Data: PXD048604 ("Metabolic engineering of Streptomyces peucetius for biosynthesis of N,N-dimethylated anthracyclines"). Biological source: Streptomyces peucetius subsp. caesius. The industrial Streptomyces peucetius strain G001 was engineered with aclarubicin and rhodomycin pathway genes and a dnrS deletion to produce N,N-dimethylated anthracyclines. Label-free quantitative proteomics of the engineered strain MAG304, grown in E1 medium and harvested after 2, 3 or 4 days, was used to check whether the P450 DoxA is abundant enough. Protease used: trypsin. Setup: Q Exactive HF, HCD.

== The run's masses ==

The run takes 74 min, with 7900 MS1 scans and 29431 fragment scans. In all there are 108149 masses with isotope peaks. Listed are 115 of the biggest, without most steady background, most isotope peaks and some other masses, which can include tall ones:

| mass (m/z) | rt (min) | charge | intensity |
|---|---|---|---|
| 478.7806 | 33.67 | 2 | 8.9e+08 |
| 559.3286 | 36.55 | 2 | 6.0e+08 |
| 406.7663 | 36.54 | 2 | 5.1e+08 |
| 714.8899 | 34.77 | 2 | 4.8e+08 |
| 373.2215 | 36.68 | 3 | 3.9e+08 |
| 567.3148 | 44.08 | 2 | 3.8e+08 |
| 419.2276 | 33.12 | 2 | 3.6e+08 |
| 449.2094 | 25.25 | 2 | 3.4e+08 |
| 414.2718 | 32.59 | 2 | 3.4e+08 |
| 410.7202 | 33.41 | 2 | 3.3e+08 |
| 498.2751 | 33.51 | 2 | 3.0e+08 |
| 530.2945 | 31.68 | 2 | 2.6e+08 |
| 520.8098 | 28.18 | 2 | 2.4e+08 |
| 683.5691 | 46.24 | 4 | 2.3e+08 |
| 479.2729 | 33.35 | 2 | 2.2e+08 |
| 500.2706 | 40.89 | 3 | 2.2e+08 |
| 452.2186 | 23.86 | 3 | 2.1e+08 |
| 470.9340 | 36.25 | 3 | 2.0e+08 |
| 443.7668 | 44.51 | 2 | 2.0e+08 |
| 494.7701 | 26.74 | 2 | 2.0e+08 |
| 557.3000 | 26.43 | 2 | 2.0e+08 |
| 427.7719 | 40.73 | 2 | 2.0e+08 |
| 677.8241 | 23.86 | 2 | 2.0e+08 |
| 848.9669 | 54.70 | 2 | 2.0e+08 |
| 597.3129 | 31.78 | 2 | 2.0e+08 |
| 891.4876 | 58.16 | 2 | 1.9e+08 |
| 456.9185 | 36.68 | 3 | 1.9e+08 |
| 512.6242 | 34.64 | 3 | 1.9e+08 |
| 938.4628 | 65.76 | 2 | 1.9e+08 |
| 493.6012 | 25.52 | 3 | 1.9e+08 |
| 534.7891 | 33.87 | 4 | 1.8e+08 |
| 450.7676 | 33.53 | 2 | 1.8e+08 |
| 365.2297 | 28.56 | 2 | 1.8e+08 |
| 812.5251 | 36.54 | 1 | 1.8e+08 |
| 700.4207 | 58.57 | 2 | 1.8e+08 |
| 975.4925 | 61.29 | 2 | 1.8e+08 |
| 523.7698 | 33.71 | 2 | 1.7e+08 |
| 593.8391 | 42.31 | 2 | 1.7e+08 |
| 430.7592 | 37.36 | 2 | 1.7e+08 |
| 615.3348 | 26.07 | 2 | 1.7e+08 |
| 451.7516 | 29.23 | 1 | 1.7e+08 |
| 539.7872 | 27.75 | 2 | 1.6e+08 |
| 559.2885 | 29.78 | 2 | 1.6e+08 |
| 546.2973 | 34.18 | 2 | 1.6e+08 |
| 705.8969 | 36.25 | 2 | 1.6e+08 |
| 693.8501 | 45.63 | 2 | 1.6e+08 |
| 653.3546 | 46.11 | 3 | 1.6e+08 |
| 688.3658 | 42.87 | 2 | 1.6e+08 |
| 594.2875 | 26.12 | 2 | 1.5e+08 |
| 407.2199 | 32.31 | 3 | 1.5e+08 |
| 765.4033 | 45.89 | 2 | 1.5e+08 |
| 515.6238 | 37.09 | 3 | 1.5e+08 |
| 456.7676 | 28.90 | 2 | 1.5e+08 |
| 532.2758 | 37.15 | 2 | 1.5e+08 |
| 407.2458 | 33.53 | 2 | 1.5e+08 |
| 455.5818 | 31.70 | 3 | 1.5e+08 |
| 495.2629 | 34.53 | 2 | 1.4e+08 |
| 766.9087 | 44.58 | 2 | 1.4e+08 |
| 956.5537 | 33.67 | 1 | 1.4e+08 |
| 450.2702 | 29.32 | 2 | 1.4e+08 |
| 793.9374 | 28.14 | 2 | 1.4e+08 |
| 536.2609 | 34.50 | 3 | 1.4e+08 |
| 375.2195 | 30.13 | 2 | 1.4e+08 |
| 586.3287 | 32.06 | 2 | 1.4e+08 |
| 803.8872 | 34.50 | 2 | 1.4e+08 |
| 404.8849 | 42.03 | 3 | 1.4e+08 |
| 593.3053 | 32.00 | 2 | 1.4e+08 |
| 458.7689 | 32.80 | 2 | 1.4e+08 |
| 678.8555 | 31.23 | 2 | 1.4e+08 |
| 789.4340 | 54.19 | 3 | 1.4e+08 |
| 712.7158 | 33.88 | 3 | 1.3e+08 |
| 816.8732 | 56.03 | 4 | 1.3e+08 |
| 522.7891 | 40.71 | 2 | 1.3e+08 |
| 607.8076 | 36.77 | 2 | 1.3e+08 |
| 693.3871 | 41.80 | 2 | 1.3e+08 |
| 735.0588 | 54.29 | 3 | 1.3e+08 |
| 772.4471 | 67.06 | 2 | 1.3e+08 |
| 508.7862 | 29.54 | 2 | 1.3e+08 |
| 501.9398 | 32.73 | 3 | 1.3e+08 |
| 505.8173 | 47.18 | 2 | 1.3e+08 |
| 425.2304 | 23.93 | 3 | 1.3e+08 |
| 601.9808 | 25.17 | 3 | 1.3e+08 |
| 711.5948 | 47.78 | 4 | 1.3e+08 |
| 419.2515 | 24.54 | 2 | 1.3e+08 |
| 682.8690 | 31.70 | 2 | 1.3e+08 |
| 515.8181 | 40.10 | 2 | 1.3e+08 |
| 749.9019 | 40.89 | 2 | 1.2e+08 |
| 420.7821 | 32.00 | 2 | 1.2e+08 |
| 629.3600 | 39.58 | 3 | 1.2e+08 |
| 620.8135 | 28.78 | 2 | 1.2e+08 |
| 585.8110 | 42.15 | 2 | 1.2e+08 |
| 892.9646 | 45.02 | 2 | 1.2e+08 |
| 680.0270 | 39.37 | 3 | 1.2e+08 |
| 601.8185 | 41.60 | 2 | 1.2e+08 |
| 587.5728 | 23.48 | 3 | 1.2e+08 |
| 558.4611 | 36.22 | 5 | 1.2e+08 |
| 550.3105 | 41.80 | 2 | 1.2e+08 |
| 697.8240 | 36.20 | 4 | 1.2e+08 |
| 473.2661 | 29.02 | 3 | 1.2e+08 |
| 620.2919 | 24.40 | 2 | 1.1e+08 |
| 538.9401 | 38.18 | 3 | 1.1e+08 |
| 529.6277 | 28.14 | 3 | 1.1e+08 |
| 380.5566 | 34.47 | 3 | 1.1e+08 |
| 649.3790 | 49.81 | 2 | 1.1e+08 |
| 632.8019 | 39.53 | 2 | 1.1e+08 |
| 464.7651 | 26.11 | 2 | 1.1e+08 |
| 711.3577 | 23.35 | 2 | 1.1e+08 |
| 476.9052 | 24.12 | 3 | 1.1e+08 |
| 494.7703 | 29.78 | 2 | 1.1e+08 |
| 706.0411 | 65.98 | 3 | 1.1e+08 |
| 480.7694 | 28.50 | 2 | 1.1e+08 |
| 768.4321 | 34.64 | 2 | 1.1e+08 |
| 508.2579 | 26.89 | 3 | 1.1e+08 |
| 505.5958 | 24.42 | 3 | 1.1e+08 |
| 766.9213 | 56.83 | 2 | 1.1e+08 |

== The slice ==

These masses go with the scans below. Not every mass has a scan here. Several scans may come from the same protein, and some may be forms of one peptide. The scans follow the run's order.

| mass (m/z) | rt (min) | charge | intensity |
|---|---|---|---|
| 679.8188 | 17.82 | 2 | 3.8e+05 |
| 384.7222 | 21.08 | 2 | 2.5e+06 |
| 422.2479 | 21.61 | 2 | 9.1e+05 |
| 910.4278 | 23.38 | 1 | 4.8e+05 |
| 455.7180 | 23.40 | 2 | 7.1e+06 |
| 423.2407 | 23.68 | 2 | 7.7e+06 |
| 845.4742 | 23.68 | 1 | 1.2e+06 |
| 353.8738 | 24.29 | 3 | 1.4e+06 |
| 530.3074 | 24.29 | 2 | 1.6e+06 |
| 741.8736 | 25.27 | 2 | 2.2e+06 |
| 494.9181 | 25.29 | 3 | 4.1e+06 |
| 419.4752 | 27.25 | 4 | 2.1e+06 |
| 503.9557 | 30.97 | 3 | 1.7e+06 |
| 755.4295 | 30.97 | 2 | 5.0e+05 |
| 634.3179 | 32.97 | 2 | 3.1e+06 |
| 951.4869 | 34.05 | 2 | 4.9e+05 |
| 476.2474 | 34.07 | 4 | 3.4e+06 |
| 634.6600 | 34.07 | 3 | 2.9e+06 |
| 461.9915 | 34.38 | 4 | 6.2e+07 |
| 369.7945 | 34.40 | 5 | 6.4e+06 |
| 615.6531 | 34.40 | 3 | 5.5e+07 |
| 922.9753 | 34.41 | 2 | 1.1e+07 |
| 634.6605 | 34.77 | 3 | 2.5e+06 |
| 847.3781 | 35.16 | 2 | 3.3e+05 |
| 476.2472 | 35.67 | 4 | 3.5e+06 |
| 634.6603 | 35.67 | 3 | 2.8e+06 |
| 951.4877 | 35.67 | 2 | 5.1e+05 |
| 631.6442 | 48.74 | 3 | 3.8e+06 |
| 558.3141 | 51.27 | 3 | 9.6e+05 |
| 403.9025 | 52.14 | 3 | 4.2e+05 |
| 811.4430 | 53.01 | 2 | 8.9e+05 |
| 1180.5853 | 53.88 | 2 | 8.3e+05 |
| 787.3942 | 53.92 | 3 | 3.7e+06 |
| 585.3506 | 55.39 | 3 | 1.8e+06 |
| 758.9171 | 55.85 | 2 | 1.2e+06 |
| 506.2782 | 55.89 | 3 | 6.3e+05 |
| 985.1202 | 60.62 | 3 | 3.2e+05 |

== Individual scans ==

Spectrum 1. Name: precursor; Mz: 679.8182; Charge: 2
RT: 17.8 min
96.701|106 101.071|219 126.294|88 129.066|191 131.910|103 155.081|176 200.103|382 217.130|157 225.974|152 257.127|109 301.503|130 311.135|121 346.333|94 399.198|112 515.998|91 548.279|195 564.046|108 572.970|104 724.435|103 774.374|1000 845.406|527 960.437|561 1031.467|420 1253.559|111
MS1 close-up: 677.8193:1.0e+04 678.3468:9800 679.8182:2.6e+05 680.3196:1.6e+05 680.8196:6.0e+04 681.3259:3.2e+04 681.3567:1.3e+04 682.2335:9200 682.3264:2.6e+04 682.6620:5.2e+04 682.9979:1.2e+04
Assignments: y6 = 548.28, y8 +PE = 774.37, y9 +A = 845.41, y10 +D = 960.44, y11 +A = 1031.47, b2 +AG = 129.07, b3 +A = 200.10, b5 +QA = 399.20, b4-NH3 = 311.14, a2 = 101.07
Candidates, best first: {"AGAQADAPESAAGSR": "very high, 99%"}

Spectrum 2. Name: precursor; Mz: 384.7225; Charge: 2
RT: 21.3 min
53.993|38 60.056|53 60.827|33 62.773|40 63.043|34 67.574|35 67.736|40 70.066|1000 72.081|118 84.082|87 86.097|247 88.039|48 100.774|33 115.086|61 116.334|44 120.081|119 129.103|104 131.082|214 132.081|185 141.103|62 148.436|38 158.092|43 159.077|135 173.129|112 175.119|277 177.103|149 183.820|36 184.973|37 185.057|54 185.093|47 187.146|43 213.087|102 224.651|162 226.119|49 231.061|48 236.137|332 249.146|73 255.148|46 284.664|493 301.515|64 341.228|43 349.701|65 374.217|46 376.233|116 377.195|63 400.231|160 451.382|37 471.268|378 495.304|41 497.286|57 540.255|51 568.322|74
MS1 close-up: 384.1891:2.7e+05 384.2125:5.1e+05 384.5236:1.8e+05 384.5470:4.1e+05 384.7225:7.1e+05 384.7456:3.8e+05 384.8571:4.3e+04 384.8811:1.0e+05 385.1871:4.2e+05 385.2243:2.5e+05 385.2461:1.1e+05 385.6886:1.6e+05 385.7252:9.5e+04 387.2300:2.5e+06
Assignments: y1 +R = 175.12, y4 +APG = 400.23, y5 +P = 497.29, y5++ = 249.15, b2 +SA = 159.08, y1-NH3 = 158.09, a2 = 131.08, int. APG = 226.12, Imm-P = 70.07, Imm-L/I = 86.10
Candidates, best first: {"SALPAPGR": "low, 50%", "LSPPAAGR": "very low, 15%"}
More than one peptide fits the precursor and some of the fragments.

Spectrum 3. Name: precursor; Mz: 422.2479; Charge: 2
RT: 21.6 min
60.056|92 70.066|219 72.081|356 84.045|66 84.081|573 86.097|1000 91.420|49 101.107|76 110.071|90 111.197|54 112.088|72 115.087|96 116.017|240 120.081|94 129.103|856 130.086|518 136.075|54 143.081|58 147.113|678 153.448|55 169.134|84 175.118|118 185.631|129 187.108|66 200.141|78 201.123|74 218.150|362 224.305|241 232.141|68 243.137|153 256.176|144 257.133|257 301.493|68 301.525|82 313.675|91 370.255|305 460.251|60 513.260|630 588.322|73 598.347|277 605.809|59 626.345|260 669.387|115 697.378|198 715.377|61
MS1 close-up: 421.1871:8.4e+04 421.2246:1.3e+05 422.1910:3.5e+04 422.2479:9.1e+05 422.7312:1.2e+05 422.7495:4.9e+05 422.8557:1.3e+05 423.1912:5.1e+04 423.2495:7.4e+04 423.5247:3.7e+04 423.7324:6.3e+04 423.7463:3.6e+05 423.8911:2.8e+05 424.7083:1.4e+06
Assignments: y1 +K = 147.11, y2 +A = 218.15, y5 +PC[Carbamidomethyl]L = 588.32, b2 +RV = 256.18, b4 +PC[Carbamidomethyl] = 513.26, b4++ = 257.13, b5 +L = 626.35, b5++ = 313.68, b6 +A = 697.38, y1-H2O = 129.10, y1-NH3 = 130.09, y2-H2O = 200.14, y2-NH3 = 201.12, a5 = 598.35, a6 = 669.39, Imm-P = 70.07, Imm-V = 72.08, Imm-K-NH3 = 84.08, Imm-L/I = 86.10, Imm-K = 101.11, Imm-R-NH3 = 112.09
Candidates, best first: {"RVPC[Carbamidomethyl]LAK": "high, 90%"}

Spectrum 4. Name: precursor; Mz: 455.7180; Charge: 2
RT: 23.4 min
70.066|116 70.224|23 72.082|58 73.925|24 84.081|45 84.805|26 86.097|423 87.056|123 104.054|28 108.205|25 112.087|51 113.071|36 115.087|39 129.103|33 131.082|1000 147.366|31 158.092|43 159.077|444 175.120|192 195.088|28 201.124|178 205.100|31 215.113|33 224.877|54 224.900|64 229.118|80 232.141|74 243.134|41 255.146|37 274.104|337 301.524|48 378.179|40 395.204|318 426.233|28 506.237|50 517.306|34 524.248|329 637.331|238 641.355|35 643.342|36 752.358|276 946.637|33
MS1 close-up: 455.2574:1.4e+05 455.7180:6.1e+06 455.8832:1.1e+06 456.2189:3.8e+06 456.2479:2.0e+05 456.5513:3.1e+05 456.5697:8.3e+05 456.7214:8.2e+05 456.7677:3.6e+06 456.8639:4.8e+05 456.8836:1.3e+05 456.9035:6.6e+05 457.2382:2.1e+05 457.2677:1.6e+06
Assignments: y1 +R = 175.12, y2 +G = 232.14, y3 +Y = 395.20, y4 +E = 524.25, y5 +L = 637.33, y6 +D = 752.36, b2 +SA = 159.08, b3 +D = 274.10, y1-NH3 = 158.09, y2-NH3 = 215.11, y3-NH3 = 378.18, y4-H2O = 506.24, a2 = 131.08, int. DL-CO = 201.12, int. DL = 229.12, int. LE = 243.13, Imm-L/I = 86.10, Imm-R-NH3 = 112.09
Candidates, best first: {"SADLEYGR": "very high, 99%"}

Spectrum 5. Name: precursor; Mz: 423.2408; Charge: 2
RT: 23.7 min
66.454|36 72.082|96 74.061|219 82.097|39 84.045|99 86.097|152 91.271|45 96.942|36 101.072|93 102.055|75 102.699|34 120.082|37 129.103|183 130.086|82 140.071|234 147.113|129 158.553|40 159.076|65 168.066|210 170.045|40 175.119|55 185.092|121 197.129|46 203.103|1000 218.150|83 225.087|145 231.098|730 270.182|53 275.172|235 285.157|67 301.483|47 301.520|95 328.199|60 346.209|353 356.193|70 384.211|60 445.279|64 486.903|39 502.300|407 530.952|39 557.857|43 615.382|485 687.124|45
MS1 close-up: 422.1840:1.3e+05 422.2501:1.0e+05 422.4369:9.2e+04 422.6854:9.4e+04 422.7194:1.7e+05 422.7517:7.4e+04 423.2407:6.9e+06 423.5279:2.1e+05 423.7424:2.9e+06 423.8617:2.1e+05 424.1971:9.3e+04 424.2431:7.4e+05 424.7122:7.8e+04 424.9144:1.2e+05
Assignments: y1 +K = 147.11, y2 +A = 218.15, y3 +G = 275.17, y4 +A = 346.21, y5 +V = 445.28, y6 +G = 502.30, y7 +L = 615.38, b2 +TE = 231.10, y1-H2O = 129.10, y1-NH3 = 130.09, y4-H2O = 328.20, a1 = 74.06, a2 = 203.10, int. LGV = 270.18, int. GVAG = 285.16, Imm-V = 72.08, Imm-E-H2O = 84.05, Imm-L/I = 86.10, Imm-E = 102.06
Candidates, best first: {"TELGVAGAK": "very high, 99%"}

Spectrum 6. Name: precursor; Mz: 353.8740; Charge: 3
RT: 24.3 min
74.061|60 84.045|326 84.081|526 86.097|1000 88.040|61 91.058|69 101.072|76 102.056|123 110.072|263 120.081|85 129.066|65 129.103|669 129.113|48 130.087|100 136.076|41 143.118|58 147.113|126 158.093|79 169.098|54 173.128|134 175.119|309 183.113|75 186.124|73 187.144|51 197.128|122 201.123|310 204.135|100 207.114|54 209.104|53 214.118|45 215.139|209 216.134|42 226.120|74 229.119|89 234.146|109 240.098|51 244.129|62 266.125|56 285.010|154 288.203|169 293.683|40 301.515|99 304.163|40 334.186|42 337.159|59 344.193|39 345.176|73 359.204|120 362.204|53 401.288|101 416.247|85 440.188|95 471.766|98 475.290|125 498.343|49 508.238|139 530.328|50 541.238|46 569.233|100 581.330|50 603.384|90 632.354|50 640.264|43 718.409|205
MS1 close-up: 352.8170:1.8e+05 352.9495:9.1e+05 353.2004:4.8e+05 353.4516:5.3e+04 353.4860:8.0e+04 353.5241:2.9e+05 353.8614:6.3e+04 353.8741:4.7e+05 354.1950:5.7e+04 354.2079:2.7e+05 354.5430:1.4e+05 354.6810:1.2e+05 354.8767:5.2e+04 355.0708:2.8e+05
Assignments: y1 +K = 147.11, y1++ = 74.06, y2 +S = 234.15, y3 +Q = 362.20, y4 +L = 475.29, y5 +K = 603.38, y6 +D = 718.41, y7++ +I = 416.25, b2 +VE = 229.12, y1-H2O = 129.10, y1-NH3 = 130.09, y2-H2O = 216.13, y3-H2O = 344.19, y3-NH3 = 345.18, y5-NH3++ = 293.68, y8-H2O++ = 471.77, a2 = 201.12, Imm-E-H2O = 84.05, Imm-K-NH3 = 84.08, Imm-L/I = 86.10, Imm-D = 88.04, Imm-Q = 101.07, Imm-E = 102.06
Candidates, best first: {"VEIDKLQSK": "very high, 99%"}

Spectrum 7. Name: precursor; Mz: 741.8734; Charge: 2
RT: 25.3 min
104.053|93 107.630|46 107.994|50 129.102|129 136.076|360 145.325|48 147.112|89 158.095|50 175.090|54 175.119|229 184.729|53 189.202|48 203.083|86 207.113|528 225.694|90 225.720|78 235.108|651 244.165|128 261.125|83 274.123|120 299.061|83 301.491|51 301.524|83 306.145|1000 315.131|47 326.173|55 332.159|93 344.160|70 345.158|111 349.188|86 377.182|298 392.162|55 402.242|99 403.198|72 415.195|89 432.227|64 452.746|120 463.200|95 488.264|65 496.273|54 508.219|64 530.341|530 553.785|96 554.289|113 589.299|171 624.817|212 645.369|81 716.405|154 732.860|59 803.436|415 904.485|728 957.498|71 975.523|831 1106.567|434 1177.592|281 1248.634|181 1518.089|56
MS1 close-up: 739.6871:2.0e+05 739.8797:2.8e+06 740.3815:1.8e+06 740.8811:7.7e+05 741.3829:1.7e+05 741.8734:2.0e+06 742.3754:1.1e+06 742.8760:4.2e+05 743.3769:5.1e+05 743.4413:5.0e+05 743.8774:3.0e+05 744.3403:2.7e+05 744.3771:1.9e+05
Assignments: y1 +R = 175.12, y4 +GAV = 402.24, y5 +K = 530.34, y6 +D = 645.37, y7 +A = 716.41, y8 +S = 803.44, y9 +T = 904.49, y9++ = 452.75, y10 +A = 975.52, y10++ = 488.26, y11 +M = 1106.57, y11++ = 553.79, y12 +A = 1177.59, y12++ = 589.30, y13 +A = 1248.63, y13++ = 624.82, b2 +AY = 235.11, b3 +A = 306.15, b4 +A = 377.18, b5 +M = 508.22, y1-NH3 = 158.10, a2 = 207.11, a4 = 349.19, prec-H2O++ = 732.86, int. AM-CO = 175.09, int. AM = 203.08, int. AAM = 274.12, int. AAMA = 345.16, Imm-M = 104.05, Imm-Y = 136.08, y11++ isotope = 554.29
Candidates, best first: {"AYAAMATSADKGAVR": "very high, 99%"}

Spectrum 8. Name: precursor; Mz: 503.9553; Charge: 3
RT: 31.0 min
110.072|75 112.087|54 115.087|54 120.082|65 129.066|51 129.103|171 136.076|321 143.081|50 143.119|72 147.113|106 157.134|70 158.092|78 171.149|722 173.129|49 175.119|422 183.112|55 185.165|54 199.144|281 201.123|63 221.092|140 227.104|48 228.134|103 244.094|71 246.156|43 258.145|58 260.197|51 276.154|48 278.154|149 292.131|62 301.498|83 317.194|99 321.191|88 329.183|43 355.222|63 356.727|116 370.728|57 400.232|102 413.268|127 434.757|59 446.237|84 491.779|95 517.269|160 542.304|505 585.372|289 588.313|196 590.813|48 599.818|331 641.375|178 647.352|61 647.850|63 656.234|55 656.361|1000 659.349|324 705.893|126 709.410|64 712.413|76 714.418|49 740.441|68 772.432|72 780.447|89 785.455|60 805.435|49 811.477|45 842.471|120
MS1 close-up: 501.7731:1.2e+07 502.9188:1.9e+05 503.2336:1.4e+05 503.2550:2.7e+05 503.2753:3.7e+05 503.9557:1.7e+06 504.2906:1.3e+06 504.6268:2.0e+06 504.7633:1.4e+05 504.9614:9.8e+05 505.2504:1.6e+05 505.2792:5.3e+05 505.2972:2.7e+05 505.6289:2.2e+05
Assignments: y1 +R = 175.12, y2 +A = 246.16, y4 +PG = 400.23, y9++ = 434.76, y10++ +N = 491.78, y11++ +T = 542.30, y12++ +D = 599.82, y13++ +L = 656.36, y14++ +V = 705.89, b2 +VV = 199.14, y1-NH3 = 158.09, y7-NH3 = 709.41, y8-NH3 = 780.45, y12-H2O++ = 590.81, y13-H2O++ = 647.35, y13-NH3++ = 647.85, a2 = 171.15, int. AA-CO = 115.09, int. GA = 129.07, int. AA = 143.08, Imm-R-NH3 = 112.09
Candidates, best first: {"VVLDTNAAAVRPGAR": "very high, 99%"}

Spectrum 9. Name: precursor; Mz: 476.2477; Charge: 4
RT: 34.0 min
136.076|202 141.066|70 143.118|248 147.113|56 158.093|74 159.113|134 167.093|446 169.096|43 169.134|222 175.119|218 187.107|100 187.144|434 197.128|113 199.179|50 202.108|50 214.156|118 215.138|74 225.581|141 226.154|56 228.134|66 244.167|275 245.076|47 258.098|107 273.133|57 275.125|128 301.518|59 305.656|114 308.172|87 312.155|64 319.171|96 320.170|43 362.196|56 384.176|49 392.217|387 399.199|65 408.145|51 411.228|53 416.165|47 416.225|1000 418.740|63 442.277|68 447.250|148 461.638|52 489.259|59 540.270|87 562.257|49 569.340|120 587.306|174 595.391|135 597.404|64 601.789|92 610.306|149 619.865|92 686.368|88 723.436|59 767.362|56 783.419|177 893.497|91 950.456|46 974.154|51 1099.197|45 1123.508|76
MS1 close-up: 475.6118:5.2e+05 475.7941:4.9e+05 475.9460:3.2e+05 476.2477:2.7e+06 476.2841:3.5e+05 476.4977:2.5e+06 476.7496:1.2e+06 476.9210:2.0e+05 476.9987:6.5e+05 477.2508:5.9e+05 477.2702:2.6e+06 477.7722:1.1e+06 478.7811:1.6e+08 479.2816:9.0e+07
Assignments: y1 +R = 175.12, y3 +SG = 319.17, y4 +P = 416.23, y5 +H[Carbamidomethyl] = 610.31, y5++ = 305.66, y6++ +L = 362.20, y7++ +L = 418.74, y8 +G = 893.50, y8++ = 447.25, b2 +TL = 215.14, b4 +HH = 489.26, b6++ +YD = 384.18, y1-NH3 = 158.09, y4-NH3 = 399.20, b2-H2O = 197.13, a2 = 187.14, Imm-Y = 136.08
Candidates, best first: {"TLHHYDEIGLLH[Carbamidomethyl]PSGR": "high, 90%"}

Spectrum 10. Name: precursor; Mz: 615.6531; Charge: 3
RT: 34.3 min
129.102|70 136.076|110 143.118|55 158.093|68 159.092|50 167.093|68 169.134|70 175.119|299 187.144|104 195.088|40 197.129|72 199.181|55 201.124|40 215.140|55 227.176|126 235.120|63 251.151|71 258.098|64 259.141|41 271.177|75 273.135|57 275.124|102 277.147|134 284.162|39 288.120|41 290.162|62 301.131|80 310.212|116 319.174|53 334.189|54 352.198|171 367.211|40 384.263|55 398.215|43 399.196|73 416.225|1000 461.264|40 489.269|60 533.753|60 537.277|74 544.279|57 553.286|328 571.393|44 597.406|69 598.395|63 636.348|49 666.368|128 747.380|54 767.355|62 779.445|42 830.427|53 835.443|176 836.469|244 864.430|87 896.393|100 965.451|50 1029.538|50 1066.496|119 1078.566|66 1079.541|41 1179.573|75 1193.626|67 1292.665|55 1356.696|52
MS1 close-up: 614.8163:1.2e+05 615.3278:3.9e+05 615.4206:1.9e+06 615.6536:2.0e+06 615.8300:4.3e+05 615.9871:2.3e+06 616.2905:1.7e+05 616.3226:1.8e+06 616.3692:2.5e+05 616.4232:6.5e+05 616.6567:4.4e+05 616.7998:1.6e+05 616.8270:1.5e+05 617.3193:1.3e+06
Against scan 9, this peptide measures about 57.02 Da lighter. Recurring here: that scan's b2, y1, y3 and y4. Shifted by that mass, divided by the ion's charge: scan 9's y5 to 553.29, y5++ to 277.15, y8 to 836.47.
Assignments: y1 +R = 175.12, y3 +SG = 319.17, y4 +P = 416.23, y5 +H = 553.29, y5++ = 277.15, y6 +L = 666.37, y7 +L = 779.45, y8 +G = 836.47, y11 +DEI = 1193.63, y12 +Y = 1356.70, y13++ +H = 747.38, y14+++ +H = 544.28, b2 +TL = 215.14, b3 +H = 352.20, b6 +HYD = 767.36, b7 +E = 896.39, b9 +IG = 1066.50, b9++ = 533.75, b10 +L = 1179.57, b11 +L = 1292.67, y1-NH3 = 158.09, y4-H2O = 398.22, y4-NH3 = 399.20, b2-H2O = 197.13, b3-H2O = 334.19, a2 = 187.14, int. LL-CO = 199.18, int. LL = 227.18, int. HP = 235.12, int. LH = 251.15, int. HY-CO = 273.14, int. HH = 275.12, int. HY = 301.13, Imm-Y = 136.08
Candidates, best first: {"TLHHYDEIGLLHPSGR": "very high, 99%"}

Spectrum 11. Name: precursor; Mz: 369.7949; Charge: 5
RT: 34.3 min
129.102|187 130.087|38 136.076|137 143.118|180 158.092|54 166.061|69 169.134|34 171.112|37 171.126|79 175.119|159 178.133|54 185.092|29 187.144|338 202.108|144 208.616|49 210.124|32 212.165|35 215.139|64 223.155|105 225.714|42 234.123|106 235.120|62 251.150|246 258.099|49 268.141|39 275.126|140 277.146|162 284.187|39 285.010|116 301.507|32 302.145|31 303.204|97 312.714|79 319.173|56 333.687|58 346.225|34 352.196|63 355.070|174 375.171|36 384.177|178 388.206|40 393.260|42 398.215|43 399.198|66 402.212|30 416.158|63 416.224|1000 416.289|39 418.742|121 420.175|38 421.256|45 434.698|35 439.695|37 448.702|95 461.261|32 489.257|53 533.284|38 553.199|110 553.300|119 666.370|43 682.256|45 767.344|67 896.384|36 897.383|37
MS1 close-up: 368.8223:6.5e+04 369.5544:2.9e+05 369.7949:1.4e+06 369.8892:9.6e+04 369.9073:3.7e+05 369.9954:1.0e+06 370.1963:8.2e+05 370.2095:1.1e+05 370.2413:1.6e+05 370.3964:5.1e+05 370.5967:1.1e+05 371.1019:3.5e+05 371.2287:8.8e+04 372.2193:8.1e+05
The same neutral mass as scan 10, in a different charge state and at about the same time. Shared peaks include that scan's b3, b6, b7, y1, y3, y4, y5++ and y6.
Assignments: y1 +R = 175.12, y3 +SG = 319.17, y4 +P = 416.22, y4++ = 208.62, y5++ +H = 277.15, y6 +L = 666.37, y6++ = 333.69, y8++ +GL = 418.74, b2 +TL = 215.14, b3 +H = 352.20, b4 +H = 489.26, b6 +YD = 767.34, b6++ = 384.18, b7 +E = 896.38, b7++ = 448.70, y1-NH3 = 158.09, y3-NH3 = 302.15, y4-H2O = 398.22, y4-NH3 = 399.20, y5-H2O++ = 268.14, b6-H2O++ = 375.17, b7-H2O++ = 439.70, a2 = 187.14, a4 = 461.26, int. IG-CO = 143.12, int. IG = 171.11, int. PS = 185.09, int. LH-CO = 223.16, int. HP = 235.12, int. LH = 251.15, int. HH = 275.13, int. LHH = 388.21, int. HYD = 416.16, int. GLLH = 421.26, Imm-Y = 136.08, b7 isotope = 897.38
Candidates, best first: {"TLHHYDEIGLLHPSGR": "very high, 99%"}

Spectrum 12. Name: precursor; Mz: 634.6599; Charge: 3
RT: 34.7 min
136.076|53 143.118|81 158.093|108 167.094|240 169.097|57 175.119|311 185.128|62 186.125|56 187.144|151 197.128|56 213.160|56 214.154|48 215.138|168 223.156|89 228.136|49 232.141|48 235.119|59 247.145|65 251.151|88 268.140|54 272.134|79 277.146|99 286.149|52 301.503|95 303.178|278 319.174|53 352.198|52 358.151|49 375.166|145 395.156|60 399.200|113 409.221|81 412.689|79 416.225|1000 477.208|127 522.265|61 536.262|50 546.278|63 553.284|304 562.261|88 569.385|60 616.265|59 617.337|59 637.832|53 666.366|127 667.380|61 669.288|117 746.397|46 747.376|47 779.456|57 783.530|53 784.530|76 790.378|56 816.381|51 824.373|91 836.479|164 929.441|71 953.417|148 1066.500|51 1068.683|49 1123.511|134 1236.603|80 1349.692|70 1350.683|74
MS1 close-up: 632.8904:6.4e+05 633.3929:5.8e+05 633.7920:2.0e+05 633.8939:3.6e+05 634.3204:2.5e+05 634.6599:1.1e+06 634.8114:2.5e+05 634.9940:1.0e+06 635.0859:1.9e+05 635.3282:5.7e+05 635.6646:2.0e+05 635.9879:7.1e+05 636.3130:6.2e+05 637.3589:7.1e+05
Assignments: y1 +R = 175.12, y2 +G = 232.14, y3 +S = 319.17, y4 +P = 416.23, y5 +H = 553.28, y5++ = 277.15, y6 +L = 666.37, y7 +L = 779.46, y8 +G = 836.48, y13++ = 747.38, b3 +[Carbamidomethyl]-TLH = 409.22, b4 +H = 546.28, b6 +YD = 824.37, b6++ = 412.69, b7 +E = 953.42, b7++ = 477.21, b8 +I = 1066.50, b9 +G = 1123.51, b9++ = 562.26, b10 +L = 1236.60, b11 +L = 1349.69, y1-NH3 = 158.09, y4-NH3 = 399.20, y5-NH3 = 536.26, y5-H2O++ = 268.14, int. LH-CO = 223.16, int. HP = 235.12, int. LH = 251.15, Imm-Y = 136.08, b11 isotope = 1350.68
Candidates, best first: {"[Carbamidomethyl]-TLHHYDEIGLLHPSGR": "low, 40%", "TLH[Carbamidomethyl]HYDEIGLLHPSGR": "very low, 30%"}
The peaks do not settle the modification site.

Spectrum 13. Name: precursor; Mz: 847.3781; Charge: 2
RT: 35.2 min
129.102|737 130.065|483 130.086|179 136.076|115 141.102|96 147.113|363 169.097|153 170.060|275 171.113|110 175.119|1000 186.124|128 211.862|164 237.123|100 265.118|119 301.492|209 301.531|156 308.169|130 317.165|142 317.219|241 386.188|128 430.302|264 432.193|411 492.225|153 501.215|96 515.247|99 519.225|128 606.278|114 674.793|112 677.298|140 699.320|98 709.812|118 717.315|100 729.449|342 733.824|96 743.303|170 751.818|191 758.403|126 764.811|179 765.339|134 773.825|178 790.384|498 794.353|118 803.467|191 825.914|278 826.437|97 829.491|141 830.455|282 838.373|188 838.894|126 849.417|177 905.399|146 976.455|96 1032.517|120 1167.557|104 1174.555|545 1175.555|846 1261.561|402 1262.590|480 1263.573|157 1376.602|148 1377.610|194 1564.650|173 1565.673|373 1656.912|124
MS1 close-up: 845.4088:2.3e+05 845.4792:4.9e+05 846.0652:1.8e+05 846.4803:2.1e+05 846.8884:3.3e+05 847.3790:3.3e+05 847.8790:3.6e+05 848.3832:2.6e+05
Assignments: none
Candidates, best first: no confident match

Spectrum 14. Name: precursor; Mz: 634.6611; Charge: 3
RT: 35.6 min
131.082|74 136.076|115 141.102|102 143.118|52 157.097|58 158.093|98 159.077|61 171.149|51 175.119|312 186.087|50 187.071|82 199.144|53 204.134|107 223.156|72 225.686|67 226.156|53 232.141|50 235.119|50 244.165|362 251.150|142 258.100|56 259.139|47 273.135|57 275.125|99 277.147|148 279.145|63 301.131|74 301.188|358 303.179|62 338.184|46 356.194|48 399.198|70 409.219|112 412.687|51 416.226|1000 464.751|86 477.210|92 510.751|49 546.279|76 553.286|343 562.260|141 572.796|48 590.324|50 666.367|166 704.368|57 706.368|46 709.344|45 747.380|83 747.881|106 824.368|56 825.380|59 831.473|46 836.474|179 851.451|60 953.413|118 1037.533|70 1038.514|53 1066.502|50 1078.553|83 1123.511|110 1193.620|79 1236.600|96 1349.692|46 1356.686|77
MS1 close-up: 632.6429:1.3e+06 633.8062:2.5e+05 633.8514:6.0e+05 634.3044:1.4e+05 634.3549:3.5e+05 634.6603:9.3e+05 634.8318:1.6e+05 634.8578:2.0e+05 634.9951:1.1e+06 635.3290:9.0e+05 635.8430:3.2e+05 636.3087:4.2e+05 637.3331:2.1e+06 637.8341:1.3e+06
Compared with scan 11, this peptide measures about 57.02 Da heavier. Shared peaks include scan 11's y1, y4, y5++ and y6. Shifted by that mass, divided by the ion's charge: scan 11's b3 to 409.22, b4 to 546.28, b6 to 824.37, b6++ to 412.69, b7 to 953.41.
Assignments: y1 +R = 175.12, y2 +G = 232.14, y4 +PS = 416.23, y5 +H = 553.29, y5++ = 277.15, y6 +L = 666.37, y8 +GL = 836.47, y11 +DEI = 1193.62, y12 +Y = 1356.69, y13++ +H = 747.38, b1 +[Carbamidomethyl]-T = 159.08, b3 +LH = 409.22, b4 +H = 546.28, b5 +Y = 709.34, b6 +D = 824.37, b6++ = 412.69, b7 +E = 953.41, b7++ = 477.21, b8 +I = 1066.50, b9 +G = 1123.51, b9++ = 562.26, b10 +L = 1236.60, b11 +L = 1349.69, y1-NH3 = 158.09, y4-NH3 = 399.20, a1 = 131.08, a2 = 244.17, int. LH-CO = 223.16, int. HP = 235.12, int. LH = 251.15, int. HY-CO = 273.14, int. HH = 275.13, int. HY = 301.13, Imm-Y = 136.08, y13++ isotope = 747.88
Candidates, best first: {"[Carbamidomethyl]-TLHHYDEIGLLHPSGR": "high, 85%"}

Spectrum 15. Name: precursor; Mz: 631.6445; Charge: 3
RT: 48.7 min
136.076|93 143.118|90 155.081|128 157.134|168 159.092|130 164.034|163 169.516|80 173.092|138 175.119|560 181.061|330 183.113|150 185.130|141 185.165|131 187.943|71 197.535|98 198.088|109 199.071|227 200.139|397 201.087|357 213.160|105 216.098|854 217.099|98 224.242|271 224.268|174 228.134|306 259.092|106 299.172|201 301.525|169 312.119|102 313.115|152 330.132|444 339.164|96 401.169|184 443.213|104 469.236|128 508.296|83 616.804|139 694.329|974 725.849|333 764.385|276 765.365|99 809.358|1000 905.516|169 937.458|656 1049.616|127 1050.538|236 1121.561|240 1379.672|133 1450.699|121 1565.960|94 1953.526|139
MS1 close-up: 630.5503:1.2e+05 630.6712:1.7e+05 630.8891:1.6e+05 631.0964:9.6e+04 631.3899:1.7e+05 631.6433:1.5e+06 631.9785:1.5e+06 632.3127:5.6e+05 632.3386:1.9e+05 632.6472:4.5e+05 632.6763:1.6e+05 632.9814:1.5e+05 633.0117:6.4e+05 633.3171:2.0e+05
Assignments: none
Candidates, best first: unidentified

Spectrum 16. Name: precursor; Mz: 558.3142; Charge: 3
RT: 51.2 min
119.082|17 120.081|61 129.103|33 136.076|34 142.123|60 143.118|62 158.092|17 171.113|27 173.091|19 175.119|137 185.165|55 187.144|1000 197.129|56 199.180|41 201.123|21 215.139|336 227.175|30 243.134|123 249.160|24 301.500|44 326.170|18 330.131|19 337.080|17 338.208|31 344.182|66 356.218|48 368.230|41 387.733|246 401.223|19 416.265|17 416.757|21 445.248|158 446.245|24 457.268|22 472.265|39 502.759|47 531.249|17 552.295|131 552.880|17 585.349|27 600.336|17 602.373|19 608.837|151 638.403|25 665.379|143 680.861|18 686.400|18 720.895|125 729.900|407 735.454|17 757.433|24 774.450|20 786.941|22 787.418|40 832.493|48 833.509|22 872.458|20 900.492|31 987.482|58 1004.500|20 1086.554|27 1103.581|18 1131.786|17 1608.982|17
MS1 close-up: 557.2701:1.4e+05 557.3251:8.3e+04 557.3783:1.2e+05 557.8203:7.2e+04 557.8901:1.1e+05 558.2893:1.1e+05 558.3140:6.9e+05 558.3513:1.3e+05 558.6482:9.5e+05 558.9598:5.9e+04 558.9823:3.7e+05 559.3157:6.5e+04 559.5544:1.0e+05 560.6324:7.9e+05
Assignments: y1 +R = 175.12, y5 = 602.37, y7++ +AT = 387.73, y8++ +D = 445.25, y9++ +D = 502.76, y10 +V = 1103.58, y10++ = 552.30, y11++ +L = 608.84, y12++ +L = 665.38, y13++ +E = 729.90, b2 +TI = 215.14, b3 +E = 344.18, b4 +L = 457.27, y1-NH3 = 158.09, y3-NH3 = 401.22, y4-NH3 = 472.27, y5-NH3 = 585.35, y6-NH3 = 686.40, y7-NH3 = 757.43, y8-NH3 = 872.46, y9-NH3 = 987.48, y10-NH3 = 1086.55, y13-H2O++ = 720.90, b2-H2O = 197.13, b3-H2O = 326.17, a2 = 187.14, int. AT = 173.09, int. LL-CO = 199.18, int. LL = 227.18, int. IE = 243.13, int. VDD = 330.13, int. IEL-H2O = 338.21, int. IEL = 356.22
Candidates, best first: {"TIELLVDDATLASRR": "very high, 99%"}

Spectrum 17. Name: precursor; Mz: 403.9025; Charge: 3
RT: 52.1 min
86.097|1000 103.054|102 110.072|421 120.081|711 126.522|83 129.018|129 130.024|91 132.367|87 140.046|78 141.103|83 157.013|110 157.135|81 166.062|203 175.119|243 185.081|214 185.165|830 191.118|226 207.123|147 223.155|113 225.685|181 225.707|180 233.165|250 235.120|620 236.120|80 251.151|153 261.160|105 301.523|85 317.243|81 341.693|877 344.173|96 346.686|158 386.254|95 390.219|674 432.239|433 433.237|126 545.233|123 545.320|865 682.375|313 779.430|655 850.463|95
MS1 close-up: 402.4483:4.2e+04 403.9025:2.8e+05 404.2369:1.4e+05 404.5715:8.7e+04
Assignments: y1 +R = 175.12, y3 +AW = 432.24, y4 +L = 545.32, y5 +H = 682.38, y5++ = 341.69, y6 +P = 779.43, y6++ = 390.22, y7 +A = 850.46, y2-NH3 = 344.17, a2 = 185.17, int. PH-CO = 207.12, int. HL-CO = 223.16, int. LF-CO = 233.17, int. PH = 235.12, int. HL = 251.15, int. LF = 261.16, Imm-L/I = 86.10, Imm-H = 110.07, Imm-F = 120.08
Candidates, best first: {"VLFAPHLAWR": "very high, 99%"}

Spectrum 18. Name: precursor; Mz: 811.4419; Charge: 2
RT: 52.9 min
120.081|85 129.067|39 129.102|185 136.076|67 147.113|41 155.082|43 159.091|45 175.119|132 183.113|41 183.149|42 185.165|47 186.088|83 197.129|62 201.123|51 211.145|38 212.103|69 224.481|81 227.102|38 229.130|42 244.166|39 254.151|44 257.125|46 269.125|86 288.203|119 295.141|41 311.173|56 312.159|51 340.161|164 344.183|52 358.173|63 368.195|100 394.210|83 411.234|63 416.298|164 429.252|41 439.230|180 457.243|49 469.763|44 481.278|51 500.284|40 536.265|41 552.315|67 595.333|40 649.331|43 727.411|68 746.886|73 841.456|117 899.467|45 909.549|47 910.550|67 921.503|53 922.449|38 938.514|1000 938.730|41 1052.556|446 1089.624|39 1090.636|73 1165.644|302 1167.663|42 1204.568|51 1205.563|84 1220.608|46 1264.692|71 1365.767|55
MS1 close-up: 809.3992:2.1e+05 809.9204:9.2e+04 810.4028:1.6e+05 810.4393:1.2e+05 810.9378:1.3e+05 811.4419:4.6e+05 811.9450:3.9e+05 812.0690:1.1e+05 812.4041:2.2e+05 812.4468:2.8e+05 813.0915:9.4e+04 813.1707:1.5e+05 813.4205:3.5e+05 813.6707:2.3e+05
Assignments: y3 +PEV = 344.18, y4 +R = 500.28, y7 +PML = 841.46, y8 +P = 938.51, y8++ = 469.76, y9 +N = 1052.56, y10 +L = 1165.64, y12 +TV = 1365.77, b2 +AG = 129.07, b3 +G = 186.09, b4 +A = 257.13, b5 +T = 358.17, b6 +V = 457.24, b5-H2O = 340.16, b6-H2O = 439.23, b7-H2O = 552.32, a4 = 229.13, int. TV-H2O = 183.11, int. TV = 201.12, int. NP = 212.10, int. PE = 227.10
Candidates, best first: {"AGGATVLNPPMLRPEV": "very high, 99%"}

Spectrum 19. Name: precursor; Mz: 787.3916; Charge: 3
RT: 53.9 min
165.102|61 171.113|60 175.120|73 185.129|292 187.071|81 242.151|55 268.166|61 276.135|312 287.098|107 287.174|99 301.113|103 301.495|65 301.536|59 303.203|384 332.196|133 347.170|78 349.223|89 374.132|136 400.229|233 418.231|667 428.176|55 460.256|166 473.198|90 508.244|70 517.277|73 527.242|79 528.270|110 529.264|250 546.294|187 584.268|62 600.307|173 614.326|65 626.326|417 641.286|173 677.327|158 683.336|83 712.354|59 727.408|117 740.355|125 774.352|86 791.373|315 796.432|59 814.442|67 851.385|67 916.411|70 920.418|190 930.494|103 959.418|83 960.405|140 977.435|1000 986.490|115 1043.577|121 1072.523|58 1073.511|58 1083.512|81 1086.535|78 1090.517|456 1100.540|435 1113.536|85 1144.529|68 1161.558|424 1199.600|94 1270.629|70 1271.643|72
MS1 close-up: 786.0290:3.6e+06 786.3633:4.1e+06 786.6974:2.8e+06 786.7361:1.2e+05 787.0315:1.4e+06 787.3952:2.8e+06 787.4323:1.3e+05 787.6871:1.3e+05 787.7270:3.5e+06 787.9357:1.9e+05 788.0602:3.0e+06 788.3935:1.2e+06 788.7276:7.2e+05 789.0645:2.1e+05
Assignments: y3 +GVK = 303.20, y4 +N[Deamidated] = 418.23, y5 +Q = 546.29, y6 +M = 677.33, y7 +N = 791.37, y8 +E = 920.42, y9 +G = 977.44, y10 +L = 1090.52, y11 +A = 1161.56, b2 +IA = 185.13, b3 +F = 332.20, b4 +Q = 460.26, b5 +G = 517.28, b6 +P = 614.33, b7 +L = 727.41, b8 +S = 814.44, b10 +GD = 986.49, b11 +N = 1100.54, b12 +V = 1199.60, b13 +A = 1270.63, y5-NH3 = 529.26, y7-NH3 = 774.35, y9-H2O = 959.42, y9-NH3 = 960.41, y10-H2O = 1072.52, y10-NH3 = 1073.51, y11-NH3 = 1144.53, b8-H2O = 796.43, b11-NH3 = 1083.51, int. VA = 171.11, int. GE = 187.07, int. ALG = 242.15, int. GPL = 268.17, int. FQ = 276.14, int. GDN = 287.10, int. GEN = 301.11, int. AFQ = 347.17, int. SGDN = 374.13, int. PLSGDN = 584.27, b13 isotope = 1271.64
Candidates, best first: {"IAFQGPLSGDNVALGENMQN[Deamidated]GVK": "very high, 99%"}

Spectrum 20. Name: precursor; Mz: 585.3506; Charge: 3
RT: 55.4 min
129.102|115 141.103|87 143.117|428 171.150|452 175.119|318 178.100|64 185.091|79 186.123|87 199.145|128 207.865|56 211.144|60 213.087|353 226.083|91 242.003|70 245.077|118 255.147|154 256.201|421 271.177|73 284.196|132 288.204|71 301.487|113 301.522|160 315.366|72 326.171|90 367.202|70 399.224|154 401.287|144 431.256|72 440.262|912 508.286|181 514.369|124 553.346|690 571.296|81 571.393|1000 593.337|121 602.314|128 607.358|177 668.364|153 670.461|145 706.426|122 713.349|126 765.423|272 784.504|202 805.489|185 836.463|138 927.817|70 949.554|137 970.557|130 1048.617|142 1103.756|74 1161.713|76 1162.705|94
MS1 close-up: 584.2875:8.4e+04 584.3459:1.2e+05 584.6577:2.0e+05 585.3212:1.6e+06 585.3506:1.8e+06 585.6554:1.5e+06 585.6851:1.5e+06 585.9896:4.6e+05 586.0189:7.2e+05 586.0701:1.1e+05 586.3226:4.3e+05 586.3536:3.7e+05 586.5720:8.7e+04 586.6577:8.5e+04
Assignments: y1 +R = 175.12, y4 +PAP = 440.26, y5 +L = 553.35, y7 +PD = 765.42, y8 +A = 836.46, y9 +L = 949.55, y10 +V = 1048.62, b2 +VV = 199.15, b6 = 593.34, b7 +L = 706.43, b8 +V = 805.49, y2-NH3 = 255.15, a2 = 171.15, int. PD-CO = 185.09, int. LP = 211.14, int. PD = 213.09, int. VLA = 284.20, int. PDL = 326.17
Candidates, best first: {"VVSVAHLVLAPDLPAPR": "very high, 99%"}

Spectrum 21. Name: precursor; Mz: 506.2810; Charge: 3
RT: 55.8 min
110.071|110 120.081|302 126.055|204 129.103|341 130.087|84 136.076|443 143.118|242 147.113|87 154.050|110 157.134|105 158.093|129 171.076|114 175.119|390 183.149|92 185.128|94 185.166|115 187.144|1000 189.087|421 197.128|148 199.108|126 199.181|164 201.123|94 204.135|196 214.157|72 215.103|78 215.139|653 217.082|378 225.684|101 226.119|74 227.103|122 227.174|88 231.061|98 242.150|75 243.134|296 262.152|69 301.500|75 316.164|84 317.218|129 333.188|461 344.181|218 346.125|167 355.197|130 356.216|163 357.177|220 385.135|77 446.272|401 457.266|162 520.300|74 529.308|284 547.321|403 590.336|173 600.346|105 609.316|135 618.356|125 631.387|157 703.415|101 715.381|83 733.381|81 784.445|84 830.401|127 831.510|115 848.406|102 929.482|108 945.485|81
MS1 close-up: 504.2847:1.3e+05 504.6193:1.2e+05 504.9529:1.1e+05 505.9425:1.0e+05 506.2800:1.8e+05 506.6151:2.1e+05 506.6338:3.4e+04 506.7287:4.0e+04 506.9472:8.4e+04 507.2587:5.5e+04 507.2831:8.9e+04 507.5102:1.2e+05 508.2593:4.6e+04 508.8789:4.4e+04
Relative to scan 16, the neutral mass is about 156.10 Da lighter. Shared peaks include scan 16's b2, b3, b4 and y1. Moved by the same mass: that scan's y5 to 446.27 (y4 here).
Assignments: y1 +R = 175.12, y2 +S = 262.15, y3 +A = 333.19, y4 +L = 446.27, y5 +T = 547.32, y6 +A = 618.36, y7 +D = 733.38, y8 +D = 848.41, b2 +TI = 215.14, b3 +E = 344.18, b4 +L = 457.27, b7 +LVD = 784.45, y1-NH3 = 158.09, y3-NH3 = 316.16, y5-H2O = 529.31, y6-H2O = 600.35, y7-H2O = 715.38, y8-H2O = 830.40, b2-H2O = 197.13, a2 = 187.14, int. LA-CO = 157.13, int. LA = 185.13, int. LL-CO = 199.18, int. VD = 215.10, int. LL = 227.17, int. DD = 231.06, int. IE = 243.13, int. IEL = 356.22
Candidates, best first: {"TIELLVDDATLASR": "very high, 99%"}

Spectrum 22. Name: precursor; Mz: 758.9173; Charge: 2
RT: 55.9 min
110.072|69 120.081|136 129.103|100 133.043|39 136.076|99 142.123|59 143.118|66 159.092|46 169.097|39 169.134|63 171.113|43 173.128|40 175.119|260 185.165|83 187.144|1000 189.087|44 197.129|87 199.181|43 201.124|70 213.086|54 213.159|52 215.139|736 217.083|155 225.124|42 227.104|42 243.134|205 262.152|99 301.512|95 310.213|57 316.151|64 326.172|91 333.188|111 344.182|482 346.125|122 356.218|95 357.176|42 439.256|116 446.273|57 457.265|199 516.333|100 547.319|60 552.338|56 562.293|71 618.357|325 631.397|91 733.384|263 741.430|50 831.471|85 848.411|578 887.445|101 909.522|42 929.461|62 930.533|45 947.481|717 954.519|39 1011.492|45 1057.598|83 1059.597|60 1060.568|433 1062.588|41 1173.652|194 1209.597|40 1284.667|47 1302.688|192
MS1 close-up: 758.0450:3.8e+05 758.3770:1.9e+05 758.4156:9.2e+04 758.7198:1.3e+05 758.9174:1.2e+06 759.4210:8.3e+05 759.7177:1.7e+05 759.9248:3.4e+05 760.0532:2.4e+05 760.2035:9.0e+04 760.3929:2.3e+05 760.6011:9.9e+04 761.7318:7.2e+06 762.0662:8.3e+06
The same neutral mass as scan 21, at another charge and at about the same time. Recurring here: scan 21's y1, y2, y3, y4, y5, y6, y7 and y8.
Assignments: y1 +R = 175.12, y2 +S = 262.15, y3 +A = 333.19, y4 +L = 446.27, y5 +T = 547.32, y6 +A = 618.36, y7 +D = 733.38, y8 +D = 848.41, y9 +V = 947.48, y10 +L = 1060.57, y11 +L = 1173.65, y12 +E = 1302.69, b2 +TI = 215.14, b3 +E = 344.18, b4 +L = 457.27, y9-H2O = 929.46, b2-H2O = 197.13, b3-H2O = 326.17, b4-H2O = 439.26, b5-H2O = 552.34, a2 = 187.14, int. LV-CO = 185.17, int. LV = 213.16, int. IE-H2O = 225.12, int. IE = 243.13, int. IEL = 356.22
Candidates, best first: {"TIELLVDDATLASR": "very high, 99%"}

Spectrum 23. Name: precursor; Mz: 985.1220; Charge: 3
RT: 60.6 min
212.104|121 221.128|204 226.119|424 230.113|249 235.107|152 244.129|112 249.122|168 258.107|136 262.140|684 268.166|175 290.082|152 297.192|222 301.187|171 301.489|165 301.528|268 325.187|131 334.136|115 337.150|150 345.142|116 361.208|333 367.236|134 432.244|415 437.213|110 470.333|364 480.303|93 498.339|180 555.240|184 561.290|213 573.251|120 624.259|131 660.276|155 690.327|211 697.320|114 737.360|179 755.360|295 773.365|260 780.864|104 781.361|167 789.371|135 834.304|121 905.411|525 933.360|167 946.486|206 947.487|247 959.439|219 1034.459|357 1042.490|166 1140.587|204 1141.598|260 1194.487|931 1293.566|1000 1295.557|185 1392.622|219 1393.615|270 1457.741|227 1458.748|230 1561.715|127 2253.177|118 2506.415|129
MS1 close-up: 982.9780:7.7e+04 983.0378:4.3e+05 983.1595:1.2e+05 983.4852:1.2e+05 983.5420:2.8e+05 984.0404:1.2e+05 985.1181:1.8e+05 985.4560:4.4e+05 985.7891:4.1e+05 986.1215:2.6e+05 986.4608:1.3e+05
Assignments: y2 +DK = 262.14, y3 +V = 361.21, y4 +A = 432.24, y5 +E = 561.29, y6 +E = 690.33, y8 +SQ = 905.41, y9 +E = 1034.46, y10 +C[Carbamidomethyl] = 1194.49, y11 +V = 1293.57, y12 +V = 1392.62, y14++ +PA = 780.86, b3 +TAG = 230.11, b6 +VDE = 573.25, b7 +S = 660.28, b8 +I = 773.37, b9 +W = 959.44, b13 = 1393.62, b15 +PA = 1561.72, y2-H2O = 244.13, y6-NH3++ = 337.15, b3-H2O = 212.10, b6-H2O = 555.24, b8-H2O = 755.36, b10-H2O = 1042.49, int. TF-CO = 221.13, int. GPA = 226.12, int. TF = 249.12, int. QE = 258.11, int. PAV = 268.17, int. C[Carbamidomethyl]E = 290.08, int. GPAV = 325.19, int. ESQ = 345.14, int. PAVV = 367.24, y14++ isotope = 781.36
Candidates, best first: {"TAGVDESIWTFEGPAVVC[Carbamidomethyl]ESQEEAVDK": "very high, 99%"}

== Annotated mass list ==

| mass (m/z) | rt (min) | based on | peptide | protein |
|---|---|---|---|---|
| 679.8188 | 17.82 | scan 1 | AGAQADAPESAAGSR | - |
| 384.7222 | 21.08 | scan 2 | SALPAPGR (uncertain) | - |
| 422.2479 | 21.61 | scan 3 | RVPC[Carbamidomethyl]LAK | ilvD |
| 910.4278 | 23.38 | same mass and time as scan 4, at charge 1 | SADLEYGR | Sporulation protein (A0ABY6IB21) |
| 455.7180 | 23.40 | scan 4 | SADLEYGR | Sporulation protein (A0ABY6IB21) |
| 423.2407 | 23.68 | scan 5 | TELGVAGAK | Sporulation protein (A0ABY6IB21) |
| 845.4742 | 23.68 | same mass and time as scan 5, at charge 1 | TELGVAGAK | Sporulation protein (A0ABY6IB21) |
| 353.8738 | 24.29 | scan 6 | VEIDKLQSK | - |
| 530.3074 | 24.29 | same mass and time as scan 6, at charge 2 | VEIDKLQSK | - |
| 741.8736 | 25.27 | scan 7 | AYAAMATSADKGAVR | ilvD |
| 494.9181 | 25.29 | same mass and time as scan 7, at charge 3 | AYAAMATSADKGAVR | ilvD |
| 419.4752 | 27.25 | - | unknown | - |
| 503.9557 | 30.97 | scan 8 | VVLDTNAAAVRPGAR | - |
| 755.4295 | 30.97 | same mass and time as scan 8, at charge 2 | VVLDTNAAAVRPGAR | - |
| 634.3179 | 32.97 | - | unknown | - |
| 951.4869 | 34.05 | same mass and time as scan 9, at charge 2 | TLHHYDEIGLLH[Carbamidomethyl]PSGR | - |
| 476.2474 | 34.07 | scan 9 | TLHHYDEIGLLH[Carbamidomethyl]PSGR | - |
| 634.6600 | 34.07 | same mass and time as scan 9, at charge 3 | TLHHYDEIGLLH[Carbamidomethyl]PSGR | - |
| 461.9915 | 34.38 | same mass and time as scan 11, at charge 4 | TLHHYDEIGLLHPSGR | - |
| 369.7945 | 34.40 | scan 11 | TLHHYDEIGLLHPSGR | - |
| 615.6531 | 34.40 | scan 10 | TLHHYDEIGLLHPSGR | - |
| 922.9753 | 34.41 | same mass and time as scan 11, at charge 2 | TLHHYDEIGLLHPSGR | - |
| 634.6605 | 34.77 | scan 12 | [Carbamidomethyl]-TLHHYDEIGLLHPSGR (only a guess) | - |
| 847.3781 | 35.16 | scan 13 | unknown | - |
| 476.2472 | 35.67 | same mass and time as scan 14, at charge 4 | [Carbamidomethyl]-TLHHYDEIGLLHPSGR | - |
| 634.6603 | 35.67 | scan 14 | [Carbamidomethyl]-TLHHYDEIGLLHPSGR | - |
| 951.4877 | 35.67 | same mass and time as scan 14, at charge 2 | [Carbamidomethyl]-TLHHYDEIGLLHPSGR | - |
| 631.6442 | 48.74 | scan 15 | unknown | - |
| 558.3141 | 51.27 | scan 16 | TIELLVDDATLASRR | ilvD |
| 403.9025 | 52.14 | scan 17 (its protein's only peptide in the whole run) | VLFAPHLAWR | Glucokinase (A0ABY6IGU4) (rests on one peptide) |
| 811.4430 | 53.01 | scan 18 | AGGATVLNPPMLRPEV | NUDIX hydrolase (A0ABY6IGS0) |
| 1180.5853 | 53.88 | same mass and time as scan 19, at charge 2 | IAFQGPLSGDNVALGENMQN[Deamidated]GVK | - |
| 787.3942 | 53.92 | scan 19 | IAFQGPLSGDNVALGENMQN[Deamidated]GVK | - |
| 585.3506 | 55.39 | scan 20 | VVSVAHLVLAPDLPAPR | NUDIX hydrolase (A0ABY6IGS0) |
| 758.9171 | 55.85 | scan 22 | TIELLVDDATLASR | ilvD |
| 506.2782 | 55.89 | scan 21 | TIELLVDDATLASR | ilvD |
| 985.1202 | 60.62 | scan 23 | TAGVDESIWTFEGPAVVC[Carbamidomethyl]ESQEEAVDK | ilvD |

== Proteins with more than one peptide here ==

- Scans 3, 7, 16, 21, 22 and 23: 5 peptides of Dihydroxy-acid dehydratase (ilvD, A0ABY6I9G1). These scans cover residues 309-315, 444-470, 561-575 and 597-611 of its 617 residues.
- Scans 4 and 5: 2 peptides of Sporulation protein (OGH68_17960, A0ABY6IB21). These scans cover residues 120-128 and 160-167 of its 336 residues.
- Scans 18 and 20: 2 peptides of NUDIX hydrolase (OGH68_27780, A0ABY6IGS0). These scans cover residues 104-120 and 239-254 of its 254 residues.